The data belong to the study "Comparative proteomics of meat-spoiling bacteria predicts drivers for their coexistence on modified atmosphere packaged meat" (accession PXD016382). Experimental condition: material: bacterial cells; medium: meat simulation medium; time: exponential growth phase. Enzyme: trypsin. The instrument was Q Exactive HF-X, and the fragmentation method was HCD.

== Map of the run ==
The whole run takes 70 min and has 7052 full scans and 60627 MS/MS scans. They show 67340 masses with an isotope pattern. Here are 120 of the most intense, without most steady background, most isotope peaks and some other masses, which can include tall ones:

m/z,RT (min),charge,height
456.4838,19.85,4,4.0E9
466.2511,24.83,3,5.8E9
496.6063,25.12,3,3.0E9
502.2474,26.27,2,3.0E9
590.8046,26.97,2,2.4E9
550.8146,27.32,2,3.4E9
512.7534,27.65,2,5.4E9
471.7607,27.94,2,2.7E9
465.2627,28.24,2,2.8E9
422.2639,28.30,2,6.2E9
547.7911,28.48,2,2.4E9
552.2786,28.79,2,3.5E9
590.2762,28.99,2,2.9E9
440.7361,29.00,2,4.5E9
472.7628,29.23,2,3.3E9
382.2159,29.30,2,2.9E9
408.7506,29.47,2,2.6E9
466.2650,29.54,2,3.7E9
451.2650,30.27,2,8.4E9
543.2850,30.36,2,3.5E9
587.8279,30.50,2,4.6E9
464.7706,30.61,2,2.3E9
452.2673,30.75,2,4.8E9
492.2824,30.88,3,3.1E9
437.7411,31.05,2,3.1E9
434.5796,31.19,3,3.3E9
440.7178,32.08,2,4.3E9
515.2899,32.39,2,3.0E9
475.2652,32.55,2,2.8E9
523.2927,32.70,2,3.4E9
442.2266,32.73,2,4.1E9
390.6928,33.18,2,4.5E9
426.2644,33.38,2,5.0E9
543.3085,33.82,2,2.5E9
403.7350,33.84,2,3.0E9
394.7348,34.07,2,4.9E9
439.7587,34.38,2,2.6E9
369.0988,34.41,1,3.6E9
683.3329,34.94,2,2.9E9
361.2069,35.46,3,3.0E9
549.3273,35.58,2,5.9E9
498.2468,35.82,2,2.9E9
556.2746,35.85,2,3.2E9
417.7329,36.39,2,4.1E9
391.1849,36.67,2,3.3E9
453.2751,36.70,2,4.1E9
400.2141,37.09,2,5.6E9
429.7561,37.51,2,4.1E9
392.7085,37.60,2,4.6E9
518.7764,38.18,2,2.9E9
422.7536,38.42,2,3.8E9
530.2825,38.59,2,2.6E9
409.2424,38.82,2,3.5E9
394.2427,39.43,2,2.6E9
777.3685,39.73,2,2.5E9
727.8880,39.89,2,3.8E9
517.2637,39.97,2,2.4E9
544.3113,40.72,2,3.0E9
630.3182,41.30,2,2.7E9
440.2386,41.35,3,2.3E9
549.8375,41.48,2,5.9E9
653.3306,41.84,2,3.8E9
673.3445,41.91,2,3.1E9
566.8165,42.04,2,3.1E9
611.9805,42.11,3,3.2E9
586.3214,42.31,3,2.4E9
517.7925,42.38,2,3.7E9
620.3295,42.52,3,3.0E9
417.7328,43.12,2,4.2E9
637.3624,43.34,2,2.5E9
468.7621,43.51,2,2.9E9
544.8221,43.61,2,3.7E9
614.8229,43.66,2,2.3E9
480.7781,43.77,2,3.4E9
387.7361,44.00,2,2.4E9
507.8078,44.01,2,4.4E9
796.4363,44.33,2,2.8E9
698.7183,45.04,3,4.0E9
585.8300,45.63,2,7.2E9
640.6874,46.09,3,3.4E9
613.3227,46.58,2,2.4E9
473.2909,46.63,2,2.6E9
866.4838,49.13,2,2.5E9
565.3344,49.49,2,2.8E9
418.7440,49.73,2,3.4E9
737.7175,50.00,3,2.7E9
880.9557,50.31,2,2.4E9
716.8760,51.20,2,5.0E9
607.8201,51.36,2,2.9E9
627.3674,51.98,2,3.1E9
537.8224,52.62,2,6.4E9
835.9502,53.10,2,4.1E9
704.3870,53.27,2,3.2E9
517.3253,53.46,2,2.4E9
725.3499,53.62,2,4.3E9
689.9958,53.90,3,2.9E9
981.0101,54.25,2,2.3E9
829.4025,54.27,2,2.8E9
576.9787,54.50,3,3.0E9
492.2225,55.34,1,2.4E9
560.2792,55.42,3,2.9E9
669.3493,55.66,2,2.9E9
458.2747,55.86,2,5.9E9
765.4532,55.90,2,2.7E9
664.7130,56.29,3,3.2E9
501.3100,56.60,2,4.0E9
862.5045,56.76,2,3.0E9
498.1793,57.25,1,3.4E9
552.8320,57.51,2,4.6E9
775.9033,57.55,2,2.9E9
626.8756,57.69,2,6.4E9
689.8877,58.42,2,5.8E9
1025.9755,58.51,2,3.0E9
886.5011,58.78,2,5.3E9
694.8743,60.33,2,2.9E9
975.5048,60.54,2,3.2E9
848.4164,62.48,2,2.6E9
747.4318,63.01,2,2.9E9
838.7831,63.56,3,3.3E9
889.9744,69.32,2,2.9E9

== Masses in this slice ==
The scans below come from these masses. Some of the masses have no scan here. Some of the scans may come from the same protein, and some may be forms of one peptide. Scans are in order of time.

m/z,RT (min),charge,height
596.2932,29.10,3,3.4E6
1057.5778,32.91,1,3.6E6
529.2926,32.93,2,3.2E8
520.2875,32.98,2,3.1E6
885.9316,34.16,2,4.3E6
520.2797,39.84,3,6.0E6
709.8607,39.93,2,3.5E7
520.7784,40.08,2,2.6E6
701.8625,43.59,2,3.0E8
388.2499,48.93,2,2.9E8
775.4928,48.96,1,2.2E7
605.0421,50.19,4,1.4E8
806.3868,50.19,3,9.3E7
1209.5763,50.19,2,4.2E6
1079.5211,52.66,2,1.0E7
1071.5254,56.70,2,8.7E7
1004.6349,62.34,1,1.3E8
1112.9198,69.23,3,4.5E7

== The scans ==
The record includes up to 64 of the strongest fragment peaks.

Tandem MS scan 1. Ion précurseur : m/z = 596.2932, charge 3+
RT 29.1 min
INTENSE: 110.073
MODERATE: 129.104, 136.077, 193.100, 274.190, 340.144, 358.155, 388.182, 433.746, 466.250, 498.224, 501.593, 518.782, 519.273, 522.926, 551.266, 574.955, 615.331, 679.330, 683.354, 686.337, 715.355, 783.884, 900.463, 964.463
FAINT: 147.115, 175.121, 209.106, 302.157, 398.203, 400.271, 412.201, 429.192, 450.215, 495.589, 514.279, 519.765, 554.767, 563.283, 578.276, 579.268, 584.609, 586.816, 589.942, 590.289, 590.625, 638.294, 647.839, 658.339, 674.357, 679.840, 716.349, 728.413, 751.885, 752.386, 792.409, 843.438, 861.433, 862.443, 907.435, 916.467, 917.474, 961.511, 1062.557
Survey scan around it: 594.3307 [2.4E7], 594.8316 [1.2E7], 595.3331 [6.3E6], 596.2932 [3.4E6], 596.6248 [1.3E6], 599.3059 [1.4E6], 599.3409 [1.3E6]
Possible identities: {"GYHASGLHGDLTQQM(ox)R": "90%"}
Labelled peaks:
Imm-H 110.073
y14(3+) 522.926
b3 358.155
prec-CH4SO(3+) 574.955
y13(2+) 715.355
y13-CH4SO(2+) 683.354
y8-CH4SO 900.463
a2 193.100
y8 964.463
b10(2+) 498.224
b3-H2O 340.144
Imm-Y 136.077
y9(2+) 551.266
b7 686.337
y5-CH4SO 615.331
y14(2+) 783.884
y5 679.330
y1 175.121
y4 578.276
b8(2+) 412.201
y14-CH4SO(2+) 13C 752.386
y14-CH4SO(2+) 751.885
prec-H2O(3+) 13C 590.625
y12-CH4SO(2+) 647.839
y12(2+) 679.840
int(HA) 209.106
prec-H2O(3+) 590.289
y6 792.409
y6-CH4SO 728.413
y7 907.435
y7-CH4SO 843.438
b4 429.192
a7 658.339
y4-CH4SO 514.279
b11(2+) 554.767
y3 450.215

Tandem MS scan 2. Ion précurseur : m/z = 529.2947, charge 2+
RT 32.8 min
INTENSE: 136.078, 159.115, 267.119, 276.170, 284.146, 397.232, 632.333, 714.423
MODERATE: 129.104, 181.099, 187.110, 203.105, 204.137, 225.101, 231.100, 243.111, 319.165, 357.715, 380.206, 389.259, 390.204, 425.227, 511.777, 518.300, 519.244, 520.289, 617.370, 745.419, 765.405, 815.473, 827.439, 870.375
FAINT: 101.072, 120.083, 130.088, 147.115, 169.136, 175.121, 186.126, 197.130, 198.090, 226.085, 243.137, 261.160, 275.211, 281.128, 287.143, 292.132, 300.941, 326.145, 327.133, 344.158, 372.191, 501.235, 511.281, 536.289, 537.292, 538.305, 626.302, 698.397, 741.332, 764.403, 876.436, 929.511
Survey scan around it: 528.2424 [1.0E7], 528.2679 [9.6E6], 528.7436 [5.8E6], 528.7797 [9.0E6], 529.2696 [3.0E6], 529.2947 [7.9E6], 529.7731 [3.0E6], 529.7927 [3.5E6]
Possible identities: {"QNTPVEITR": "99%"}
Labelled peaks:
y6 714.423
y2 276.170
prec-H2O(2+) 520.289
y6(2+) 357.715
y4 518.300
y7 815.473
b2 243.111
y5 617.370
b2-H2O 225.101
y3 389.259
b2-NH3 226.085
y1 175.121
a1 101.072
b3-NH3 327.133
b3 344.158
b7-H2O 764.403
y8 929.511

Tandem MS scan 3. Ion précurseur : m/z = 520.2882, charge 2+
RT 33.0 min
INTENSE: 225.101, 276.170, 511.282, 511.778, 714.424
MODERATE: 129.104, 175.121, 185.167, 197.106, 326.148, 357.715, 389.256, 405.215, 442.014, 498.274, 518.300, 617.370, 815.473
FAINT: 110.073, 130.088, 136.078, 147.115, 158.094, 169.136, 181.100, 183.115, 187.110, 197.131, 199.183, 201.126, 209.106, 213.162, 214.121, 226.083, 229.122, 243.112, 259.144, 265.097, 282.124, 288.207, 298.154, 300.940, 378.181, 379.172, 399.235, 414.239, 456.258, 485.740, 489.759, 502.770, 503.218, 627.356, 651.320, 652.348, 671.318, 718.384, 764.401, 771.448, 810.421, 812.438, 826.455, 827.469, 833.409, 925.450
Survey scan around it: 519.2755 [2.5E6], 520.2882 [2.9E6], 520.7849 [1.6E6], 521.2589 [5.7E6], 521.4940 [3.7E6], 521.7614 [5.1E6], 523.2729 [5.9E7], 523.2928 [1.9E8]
Compared with scan 2, this peptide measures about 18.01 Da lighter. Shared peaks include scan 2's b2, y1, y2, y3, y4, y5, y6 and y6(2+). Shifted by that mass: that scan's b3 to 326.148.
Possible identities: {"QNT(-h2o)PVEITR": "90%"}
Labelled peaks:
y6 714.424
b2-H2O 225.101
y2 276.170
prec-NH3(2+) 511.778
prec-H2O(2+) 511.282
y1 175.121
y4 518.300
b3 326.148
y3 389.256
y6(2+) 357.715
y5 617.370
y2-NH3 259.144
y7(2+) 399.235
int(VE-CO) 201.126
b6 651.320
a3 298.154
int(PV-CO) 169.136
y1-NH3 158.094
int(VE) 229.122
b2-NH3 226.083
b2 243.112
int(PV) 197.131
int(T(-h2o)P) 181.100
y8(2+) 456.258
b7 764.401

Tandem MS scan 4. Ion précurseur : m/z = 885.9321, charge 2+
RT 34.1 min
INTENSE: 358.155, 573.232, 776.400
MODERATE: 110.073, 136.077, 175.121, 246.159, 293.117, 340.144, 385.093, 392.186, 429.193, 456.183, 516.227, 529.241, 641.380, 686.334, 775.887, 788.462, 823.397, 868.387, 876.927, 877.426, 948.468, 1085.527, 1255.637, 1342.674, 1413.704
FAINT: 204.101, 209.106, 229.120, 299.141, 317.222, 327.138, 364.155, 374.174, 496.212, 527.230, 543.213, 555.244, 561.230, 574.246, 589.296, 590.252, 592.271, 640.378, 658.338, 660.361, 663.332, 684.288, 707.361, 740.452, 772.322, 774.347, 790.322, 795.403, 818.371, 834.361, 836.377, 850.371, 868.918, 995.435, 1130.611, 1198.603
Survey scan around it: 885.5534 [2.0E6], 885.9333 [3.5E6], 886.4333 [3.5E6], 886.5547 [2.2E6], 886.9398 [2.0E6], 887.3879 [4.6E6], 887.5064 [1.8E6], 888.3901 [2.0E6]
Compared with scan 1, this peptide measures about 16.01 Da lighter. Shared peaks include scan 1's b3, b4, b7 and y1. Moved by the same mass, divided by the ion's charge: that scan's y5 to 663.332, y8 to 948.468, y13(2+) to 707.361, y14(2+) to 775.887.
Possible identities: {"GYHASGLHGDLTQQMR": "99%"}
Labelled peaks:
b3 358.155
y9 1085.527
y14(2+) 775.887
y8 948.468
prec-NH3(2+) 877.426
y12 1342.674
b4 429.193
b7 686.334
Imm-H 110.073
b3-H2O 340.144
Imm-Y 136.077
y13 1413.704
prec-H2O(2+) 876.927
b5 516.227
y1 175.121
y11 1255.637
b8 823.397
y13(2+) 707.361
b6-H2O 555.244
a7 658.338
int(DL) 229.120
int(HA) 209.106
b10 995.435
a8 795.403
y10 1198.603
y5 663.332

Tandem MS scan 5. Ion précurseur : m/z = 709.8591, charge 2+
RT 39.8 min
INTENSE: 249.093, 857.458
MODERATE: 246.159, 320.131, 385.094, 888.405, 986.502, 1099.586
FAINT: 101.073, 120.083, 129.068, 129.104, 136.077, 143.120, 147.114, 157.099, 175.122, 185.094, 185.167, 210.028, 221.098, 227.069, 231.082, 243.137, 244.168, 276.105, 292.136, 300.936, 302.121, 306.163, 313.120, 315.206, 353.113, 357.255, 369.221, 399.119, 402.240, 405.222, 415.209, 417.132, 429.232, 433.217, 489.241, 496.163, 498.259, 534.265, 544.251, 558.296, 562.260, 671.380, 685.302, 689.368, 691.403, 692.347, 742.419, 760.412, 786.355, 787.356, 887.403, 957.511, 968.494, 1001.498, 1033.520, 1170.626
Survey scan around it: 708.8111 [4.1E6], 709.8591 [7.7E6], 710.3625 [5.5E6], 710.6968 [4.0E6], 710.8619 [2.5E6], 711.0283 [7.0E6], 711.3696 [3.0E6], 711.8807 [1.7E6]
Possible identities: {"M(ox)TALEPASLQDAR": "99%"}
Labelled peaks:
y8 857.458
b2 249.093
y9 986.502
b3 320.131
y10 1099.586
y2 246.159
y11 1170.626
b4 433.217
b5 562.260
y8(2+) 429.232
a2 221.098
b3-H2O 302.121
b5-H2O 544.251
y1 175.122
y6 689.368
a3 292.136
b2-H2O 231.082
a4 405.222
y9-H2O 968.494
Imm-Q 101.073
b4-H2O 415.209
b2-CH4SO 185.094
y7 760.412
a5 534.265
int(LE) 243.137
b5-CH4SO 498.259
Probably co-isolated: EDGDITTTYDMR (2+), giving y2 306.163, b4 417.132, y5 685.302, y6 786.355, y7 887.403

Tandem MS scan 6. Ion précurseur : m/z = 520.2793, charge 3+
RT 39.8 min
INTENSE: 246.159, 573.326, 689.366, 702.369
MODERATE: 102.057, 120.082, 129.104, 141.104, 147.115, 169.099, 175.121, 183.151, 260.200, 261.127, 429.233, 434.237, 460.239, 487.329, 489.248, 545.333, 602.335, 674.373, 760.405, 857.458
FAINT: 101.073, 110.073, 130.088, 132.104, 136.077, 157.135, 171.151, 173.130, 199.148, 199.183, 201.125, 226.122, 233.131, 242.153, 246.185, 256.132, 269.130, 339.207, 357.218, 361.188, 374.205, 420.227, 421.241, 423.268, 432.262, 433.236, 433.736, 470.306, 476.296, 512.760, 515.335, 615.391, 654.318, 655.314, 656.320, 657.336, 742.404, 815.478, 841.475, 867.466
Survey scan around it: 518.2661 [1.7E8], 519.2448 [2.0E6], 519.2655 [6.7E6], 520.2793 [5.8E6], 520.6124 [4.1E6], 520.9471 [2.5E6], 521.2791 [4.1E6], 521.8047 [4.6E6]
Relative to scan 5, the neutral mass is about 140.11 Da heavier. The peaks in common include scan 5's y1, y2, y6, y7, y8 and y8(2+). Moved by the same mass: scan 5's b3 to 460.239 (b4 here), b4 to 573.326 (b5 here), b5 to 702.369 (b6 here).
Possible identities: {"RMTALEPASLQDAR": "99%"}
Labelled peaks:
b6 702.369
y6 689.366
y2 246.159
b5 573.326
y8 857.458
y8(2+) 429.233
b4 460.239
Imm-E 102.057
a6 674.373
y7 760.405
y4 489.248
int(PA-CO) 141.104
y1 175.121
y5 602.335
int(PA) 169.099
a5 545.333
y3 361.188
int(PAS) 256.132
int(SL-CO) 173.130
int(LQ) 242.153
Imm-Q 101.073
y8-H2O(2+) 420.227
b12(2+) 657.336
int(SL) 201.125

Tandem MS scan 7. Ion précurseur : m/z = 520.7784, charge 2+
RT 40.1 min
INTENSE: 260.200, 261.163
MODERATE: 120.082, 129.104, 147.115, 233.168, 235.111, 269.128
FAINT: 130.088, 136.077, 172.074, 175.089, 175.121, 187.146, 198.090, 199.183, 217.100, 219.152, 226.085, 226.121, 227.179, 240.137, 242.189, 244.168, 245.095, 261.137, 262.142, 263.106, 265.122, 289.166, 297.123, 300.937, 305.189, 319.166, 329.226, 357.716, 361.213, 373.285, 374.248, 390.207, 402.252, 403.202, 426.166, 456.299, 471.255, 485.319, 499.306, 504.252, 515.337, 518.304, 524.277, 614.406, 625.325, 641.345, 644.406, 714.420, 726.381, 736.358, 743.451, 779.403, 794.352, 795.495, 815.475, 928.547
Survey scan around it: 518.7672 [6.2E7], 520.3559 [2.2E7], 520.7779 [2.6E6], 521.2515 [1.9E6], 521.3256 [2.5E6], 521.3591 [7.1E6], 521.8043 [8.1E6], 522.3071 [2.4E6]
Compared with scan 2, the neutral mass is about 17.03 Da lighter. Shared peaks include that scan's y1, y4, y6, y6(2+) and y7. Moved by the same mass: scan 2's b2 to 226.085.
Possible identities: {"(pyro)-QNTPVEITR": "55%", "another sequence or form": "45%"}
Labelled peaks:
y1 175.121
a2 198.090
b2 226.085
y7 815.475
y4 518.304
y6 714.420
y6(2+) 357.716

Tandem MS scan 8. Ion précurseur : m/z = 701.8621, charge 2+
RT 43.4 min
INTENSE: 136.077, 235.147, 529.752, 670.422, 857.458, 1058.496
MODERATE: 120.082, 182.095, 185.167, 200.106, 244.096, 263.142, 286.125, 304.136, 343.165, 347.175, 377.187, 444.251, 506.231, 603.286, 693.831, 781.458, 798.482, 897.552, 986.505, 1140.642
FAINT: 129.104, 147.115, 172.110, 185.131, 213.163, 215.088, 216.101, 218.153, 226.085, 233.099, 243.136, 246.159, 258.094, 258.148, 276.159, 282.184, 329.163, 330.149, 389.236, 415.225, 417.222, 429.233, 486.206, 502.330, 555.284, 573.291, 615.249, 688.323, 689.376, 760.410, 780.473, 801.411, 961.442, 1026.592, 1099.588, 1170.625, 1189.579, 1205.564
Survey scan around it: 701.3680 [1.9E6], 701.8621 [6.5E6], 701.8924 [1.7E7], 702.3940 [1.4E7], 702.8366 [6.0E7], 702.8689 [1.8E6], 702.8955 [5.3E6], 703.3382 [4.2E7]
Relative to scan 5, the neutral mass is about 15.99 Da lighter. Recurring here: scan 5's y2, y7, y8, y8(2+), y9, y10 and y11. Moved by the same mass: that scan's b2 to 233.099, b3 to 304.136, b4 to 417.222.
Possible identities: {"MTALEPASLQDAR": "90%"}
Labelled peaks:
y8 857.458
b3-H2O 286.125
y9 986.505
b3 304.136
y2 246.159
b2-H2O 215.088
y8(2+) 429.233
y10 1099.588
b2 233.099
b4 417.222
y7 760.410
y11 1170.625
Probably co-isolated: YVNEVQPALIEK (2+), giving y1 147.115, b2 263.142, y2 276.159, b3 377.187, y4 502.330, b4 506.231, y6 670.422, y7 798.482, y8 897.552, y9 1026.592, y10 1140.642

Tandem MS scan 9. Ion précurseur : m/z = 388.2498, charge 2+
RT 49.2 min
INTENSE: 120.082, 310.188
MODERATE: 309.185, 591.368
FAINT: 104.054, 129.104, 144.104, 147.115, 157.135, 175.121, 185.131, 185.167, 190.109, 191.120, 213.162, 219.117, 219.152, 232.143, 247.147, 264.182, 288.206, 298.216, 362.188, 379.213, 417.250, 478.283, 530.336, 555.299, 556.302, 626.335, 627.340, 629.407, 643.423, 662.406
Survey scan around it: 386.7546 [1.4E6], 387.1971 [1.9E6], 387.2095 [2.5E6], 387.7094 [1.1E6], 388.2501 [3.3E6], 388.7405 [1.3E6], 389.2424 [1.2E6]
Possible identities: {"LAIVFGR": "99%"}
Labelled peaks:
Imm-F 120.082
y5 591.368
y4 478.283
y3 379.213
int(VF-CO) 219.152
a2 157.135
b2 185.131
y6 662.406
int(IV-CO) 185.167
y1 175.121
int(VF) 247.147
int(IV) 213.162
y3-NH3 362.188
b3 298.216
y2 232.143

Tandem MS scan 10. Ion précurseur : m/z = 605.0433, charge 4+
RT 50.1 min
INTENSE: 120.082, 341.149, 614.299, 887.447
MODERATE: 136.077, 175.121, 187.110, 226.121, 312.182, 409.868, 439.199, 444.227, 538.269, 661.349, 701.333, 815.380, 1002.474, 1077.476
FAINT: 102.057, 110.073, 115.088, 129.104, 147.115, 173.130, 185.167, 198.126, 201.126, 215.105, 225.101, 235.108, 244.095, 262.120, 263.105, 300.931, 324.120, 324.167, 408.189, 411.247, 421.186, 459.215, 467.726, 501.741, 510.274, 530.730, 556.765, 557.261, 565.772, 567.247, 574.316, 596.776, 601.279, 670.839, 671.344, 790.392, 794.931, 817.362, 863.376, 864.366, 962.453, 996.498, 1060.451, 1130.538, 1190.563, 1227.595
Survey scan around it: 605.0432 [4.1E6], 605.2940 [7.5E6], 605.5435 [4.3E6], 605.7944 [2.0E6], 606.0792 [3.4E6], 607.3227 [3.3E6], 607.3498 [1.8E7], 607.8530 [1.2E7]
Possible identities: {"DVSHVYNFDIPQDPESYVHR": "99%"}
Labelled peaks:
y10(2+) 614.299
y7 887.447
int(PQD) 341.149
Imm-F 120.082
b9 1077.476
int(PQ) 226.121
y8 1002.474
b5 538.269
b7 815.380
a2 187.110
y10(3+) 409.868
Imm-Y 136.077
b4 439.199
y5 661.349
y1 175.121
y7(2+) 444.227
b6 701.333
y2 312.182
int(FD) 263.105
y3 411.247
int(PQ-CO) 198.126
y9-NH3(2+) 557.261
int(QD) 244.095
b9-NH3 1060.451
Imm-H 110.073
y4 574.316
y9 1130.538
b2 215.105
y9-H2O(2+) 556.765
a5 510.274
b8 962.453
int(PQDPE) 567.247
b4-H2O 421.186
y8(2+) 501.741
y11(2+) 13C 671.344
int(SH) 225.101
y6 790.392
y9(2+) 565.772
y11(2+) 670.839
Imm-E 102.057
b10 1190.563
b9-NH3(2+) 530.730
y10 1227.595
int(NF) 262.120
int(FD-CO) 235.108
b7(2+) 408.189

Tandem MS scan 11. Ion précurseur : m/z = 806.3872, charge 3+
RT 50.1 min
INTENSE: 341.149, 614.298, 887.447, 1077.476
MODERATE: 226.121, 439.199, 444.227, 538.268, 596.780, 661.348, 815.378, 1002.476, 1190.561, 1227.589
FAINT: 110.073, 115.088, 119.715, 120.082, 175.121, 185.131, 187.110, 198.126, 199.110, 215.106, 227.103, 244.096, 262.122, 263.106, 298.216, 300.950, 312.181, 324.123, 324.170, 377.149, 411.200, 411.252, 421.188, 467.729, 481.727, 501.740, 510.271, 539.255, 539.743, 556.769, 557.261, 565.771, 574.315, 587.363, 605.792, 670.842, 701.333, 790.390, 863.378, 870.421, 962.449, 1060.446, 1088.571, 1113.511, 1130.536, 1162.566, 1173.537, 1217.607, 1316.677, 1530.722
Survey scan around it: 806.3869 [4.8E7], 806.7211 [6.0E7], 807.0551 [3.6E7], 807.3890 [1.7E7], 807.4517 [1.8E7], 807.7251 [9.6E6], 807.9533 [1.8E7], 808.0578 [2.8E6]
Same neutral mass as scan 10, in a different charge state and at about the same time. The peaks in common include that scan's y7(2+), y8, y8(2+), y9, y9(2+), y10, y10(2+) and y11(2+).
Possible identities: {"DVSHVYNFDIPQDPESYVHR": "99%"}
Labelled peaks:
y10(2+) 614.298
y7 887.447
b9 1077.476
int(PQD) 341.149
y10 1227.589
b10 1190.561
y8 1002.476
int(PQ) 226.121
b5 538.268
y7(2+) 444.227
b4 439.199
b7 815.378
y5 661.348
b6 701.333
y9 1130.536
y1 175.121
Imm-F 120.082
b8 962.449
a2 187.110
y2 312.181
a5 510.271
y6 790.390
int(FD) 263.106
int(PQ-CO) 198.126
a10 1162.566
b9-NH3 1060.446
y11(2+) 670.842
int(QD) 244.096
y8(2+) 501.740
b10-NH3 1173.537
y4 574.315
y9-NH3(2+) 557.261
y3 411.252
Imm-H 110.073
int(PE) 227.103
b4-H2O 421.188
b2 215.106
y9-NH3 1113.511
y9(2+) 565.771
int(NFD) 377.149
int(NF) 262.122
int(PE-CO) 199.110
int(VSH) 324.170
y9-H2O(2+) 556.769
y7-NH3 870.421
a4 411.200
b8(2+) 481.727

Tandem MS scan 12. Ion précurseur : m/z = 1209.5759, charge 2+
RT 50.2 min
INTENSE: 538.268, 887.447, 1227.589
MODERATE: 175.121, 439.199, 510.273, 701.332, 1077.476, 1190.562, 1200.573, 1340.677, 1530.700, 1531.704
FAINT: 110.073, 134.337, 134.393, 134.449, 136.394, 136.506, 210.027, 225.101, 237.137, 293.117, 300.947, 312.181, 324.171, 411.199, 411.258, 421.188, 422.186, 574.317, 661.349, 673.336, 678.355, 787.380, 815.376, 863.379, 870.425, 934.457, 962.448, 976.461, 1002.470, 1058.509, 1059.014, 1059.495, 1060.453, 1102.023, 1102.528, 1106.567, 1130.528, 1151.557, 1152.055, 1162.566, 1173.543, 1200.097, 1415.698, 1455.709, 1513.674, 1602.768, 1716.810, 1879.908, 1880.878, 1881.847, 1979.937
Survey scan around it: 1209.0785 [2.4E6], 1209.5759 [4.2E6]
Possible identities: {"DVSHVYNFDIPQDPESYVHR selected as M+1": "99%"}
Labelled peaks:
y7 887.447
y10 1227.589
b5 538.268
b10 1190.562
b4 439.199
b9 1077.476
y11 1340.677
y1 175.121
b6 701.332
b13 13C 1531.704
b13 1530.700
a5 510.273
b7 815.376
b8 962.448
y2 312.181
Imm-H 110.073
b4-H2O 421.188
y12 1455.709
y5 661.349
y17(2+) 13C 1059.014
y14 1716.810
a10 1162.566
b10-NH3 1173.543
y8 1002.470
y13 1602.768
y17(2+) 1058.509
y18(2+) 13C 1102.528
y19(2+) 13C 1152.055
b9-NH3 1060.453
int(VSH) 324.171
y4 574.317
y18(2+) 1102.023
int(SH) 225.101
y9 1130.528
y19(2+) 1151.557
int(HV) 237.137
a8 934.457
y7-NH3 870.425
a6 673.336
a7 787.380
b13-NH3 1513.674

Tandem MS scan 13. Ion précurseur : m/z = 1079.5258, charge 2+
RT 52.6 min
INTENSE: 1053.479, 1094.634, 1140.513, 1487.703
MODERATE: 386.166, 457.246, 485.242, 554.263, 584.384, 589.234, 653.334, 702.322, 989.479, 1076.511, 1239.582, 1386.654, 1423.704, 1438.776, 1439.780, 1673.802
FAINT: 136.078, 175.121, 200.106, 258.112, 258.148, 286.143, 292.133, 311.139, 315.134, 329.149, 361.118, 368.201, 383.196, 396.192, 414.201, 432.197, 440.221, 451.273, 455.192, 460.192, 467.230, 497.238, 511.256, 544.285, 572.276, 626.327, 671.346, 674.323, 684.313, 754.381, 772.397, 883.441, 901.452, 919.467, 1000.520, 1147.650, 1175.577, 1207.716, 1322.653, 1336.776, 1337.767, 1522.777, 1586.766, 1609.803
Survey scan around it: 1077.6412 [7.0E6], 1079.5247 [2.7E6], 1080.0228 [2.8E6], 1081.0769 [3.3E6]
Possible identities: {"AGAEGVSVTFVSPNEM(ox)DYLR": "99%"}
Labelled peaks:
y9 1140.513
y12 1487.703
y8 1053.479
y10 1239.582
b7-H2O 554.263
y9-CH4SO 1076.511
y11 1386.654
y14 1673.802
a6 457.246
b6 485.242
y12-CH4SO 1423.704
y8-CH4SO 989.479
b8-H2O 653.334
y14-CH4SO 1609.803
b7 572.276
y11-CH4SO 1322.653
y10-CH4SO 1175.577
y3 451.273
y13 1586.766
b4 329.149
int(GAE) 258.112
b9-H2O 754.381
b10-H2O 901.452
y1 175.121
b6-H2O 467.230
b8 671.346
b9 772.397
b10 919.467
int(GAEG) 315.134
int(EGV) 286.143
Imm-Y 136.078
b11-H2O 1000.520
b4-H2O 311.139
b3 200.106
y13-CH4SO 1522.777

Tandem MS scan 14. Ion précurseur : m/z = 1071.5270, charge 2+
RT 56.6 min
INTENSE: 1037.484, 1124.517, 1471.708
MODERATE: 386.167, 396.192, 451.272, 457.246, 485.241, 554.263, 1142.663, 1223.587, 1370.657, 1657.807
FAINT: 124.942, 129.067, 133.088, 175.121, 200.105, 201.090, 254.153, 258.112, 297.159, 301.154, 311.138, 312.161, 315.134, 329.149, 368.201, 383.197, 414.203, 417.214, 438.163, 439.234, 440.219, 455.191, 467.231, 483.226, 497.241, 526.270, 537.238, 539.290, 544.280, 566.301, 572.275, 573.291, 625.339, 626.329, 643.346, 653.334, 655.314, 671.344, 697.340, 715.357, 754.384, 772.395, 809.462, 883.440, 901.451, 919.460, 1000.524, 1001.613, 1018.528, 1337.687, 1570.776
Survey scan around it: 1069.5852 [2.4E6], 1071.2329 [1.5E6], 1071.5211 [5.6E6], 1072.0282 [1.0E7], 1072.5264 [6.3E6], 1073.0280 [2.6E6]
Against scan 13, this peptide measures about 16.00 Da lighter. The peaks in common include scan 13's b4, b6, b7, b8, b9, b10, y1 and y3. Shifted by that mass: scan 13's y8 to 1037.484, y9 to 1124.517, y10 to 1223.587, y11 to 1370.657, y12 to 1471.708.
Possible identities: {"AGAEGVSVTFVSPNEMDYLR": "99%"}
Labelled peaks:
y9 1124.517
y12 1471.708
y8 1037.484
y10 1223.587
y14 1657.807
b7-H2O 554.263
y11 1370.657
a6 457.246
b6 485.241
y3 451.272
y13 1570.776
b7 572.275
int(GAE) 258.112
b8-H2O 653.334
y1 175.121
b4 329.149
b6-H2O 467.231
b9-H2O 754.384
b10-H2O 901.451
b3 200.105
int(GAEG) 315.134
y5 697.340
b9 772.395
int(AE) 201.090
b2 129.067
b8 671.344
b4-H2O 311.138
a7 544.280
b10 919.460
y4 566.301
b11-H2O 1000.524
a8 643.346
b11 1018.528
a4 301.154

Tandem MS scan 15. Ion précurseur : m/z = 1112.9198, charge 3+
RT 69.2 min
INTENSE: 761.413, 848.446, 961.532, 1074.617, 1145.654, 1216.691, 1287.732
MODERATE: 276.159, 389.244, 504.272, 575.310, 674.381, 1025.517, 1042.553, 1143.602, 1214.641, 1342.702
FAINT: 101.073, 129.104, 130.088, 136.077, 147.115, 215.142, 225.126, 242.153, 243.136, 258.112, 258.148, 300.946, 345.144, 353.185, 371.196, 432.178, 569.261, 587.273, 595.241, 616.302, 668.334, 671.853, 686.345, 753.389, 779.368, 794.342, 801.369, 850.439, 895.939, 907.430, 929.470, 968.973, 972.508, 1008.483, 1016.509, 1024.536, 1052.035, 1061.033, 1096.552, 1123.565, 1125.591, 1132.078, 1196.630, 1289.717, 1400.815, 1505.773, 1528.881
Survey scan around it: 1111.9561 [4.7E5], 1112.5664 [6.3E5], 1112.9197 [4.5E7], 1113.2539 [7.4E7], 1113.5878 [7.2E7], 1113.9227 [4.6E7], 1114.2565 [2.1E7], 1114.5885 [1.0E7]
Possible identities: {"EIQSEVDKLTAQYSSEQLAAALLSSVADLEK": "99%"}
Labelled peaks:
y8 848.446
y9 961.532
y7 761.413
y10 1074.617
y13 1287.732
y12 1216.691
y11 1145.654
y4 504.272
y5 575.310
b18(2+) 1025.517
y6 674.381
y3 389.244
b10 1143.602
b12 1342.702
b11 1214.641
b9 1042.553
y2 276.159
b3 371.196
y14 1400.815
b20(2+) 1096.552
b3-H2O 353.185
y1 147.115
b19(2+) 1061.033
Imm-Q 101.073
b17(2+) 968.973
b5-H2O 569.261
b13 1505.773
b11-H2O 1196.630
int(QSE) 345.144
int(SSEQ) 432.178
y2-H2O 258.148
b6 686.345
b21(2+) 1132.078
a2 215.142
b18-H2O(2+) 1016.509
b10-H2O 1125.591
Imm-Y 136.077
int(IQ) 242.153
b21-NH3(2+) 1123.565
b19-H2O(2+) 1052.035
y1-H2O 129.104
b5 587.273
b13(2+) 753.389
y15 1528.881
b12(2+) 671.853
b7 801.369
b9-H2O 1024.536
y1-NH3 130.088
b2 243.136
b16-H2O(2+) 895.939
int(EQ) 258.112
b6-H2O 668.334
b2-H2O 225.126
b8 929.470

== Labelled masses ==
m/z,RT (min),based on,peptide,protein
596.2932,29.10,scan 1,GYHASGLHGDLTQQM(ox)R,cshA
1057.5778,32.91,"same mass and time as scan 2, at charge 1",QNTPVEITR,cshA
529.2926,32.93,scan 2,QNTPVEITR,cshA
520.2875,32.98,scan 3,QNT(-h2o)PVEITR,cshA
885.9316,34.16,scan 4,GYHASGLHGDLTQQMR,cshA
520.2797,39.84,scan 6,RMTALEPASLQDAR,cshA
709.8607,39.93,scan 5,M(ox)TALEPASLQDAR,cshA
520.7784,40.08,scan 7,(pyro)-QNTPVEITR (uncertain),"cshA, if the peptide is right"
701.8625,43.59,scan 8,MTALEPASLQDAR,cshA
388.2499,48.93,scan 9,LAIVFGR,cshA
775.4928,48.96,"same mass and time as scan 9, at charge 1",LAIVFGR,cshA
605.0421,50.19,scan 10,DVSHVYNFDIPQDPESYVHR,cshA
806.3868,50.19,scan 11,DVSHVYNFDIPQDPESYVHR,cshA
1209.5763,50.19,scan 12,DVSHVYNFDIPQDPESYVHR selected as M+1,cshA
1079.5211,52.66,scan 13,AGAEGVSVTFVSPNEM(ox)DYLR,cshA
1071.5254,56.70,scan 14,AGAEGVSVTFVSPNEMDYLR,cshA
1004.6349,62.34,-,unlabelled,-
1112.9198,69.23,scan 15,EIQSEVDKLTAQYSSEQLAAALLSSVADLEK,cshA

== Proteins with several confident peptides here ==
- Scans 1, 2, 3, 4, 5, 6, 8, 9, 10, 11, 12, 13, 14 and 15: 8 peptides of DEAD-box ATP-dependent RNA helicase CshA (cshA, A0AB35FXF3). These scans cover residues 241-247, 263-278, 307-326, 333-352, 361-374 and 396-435 of its 542 residues. Scan 7 may belong here too.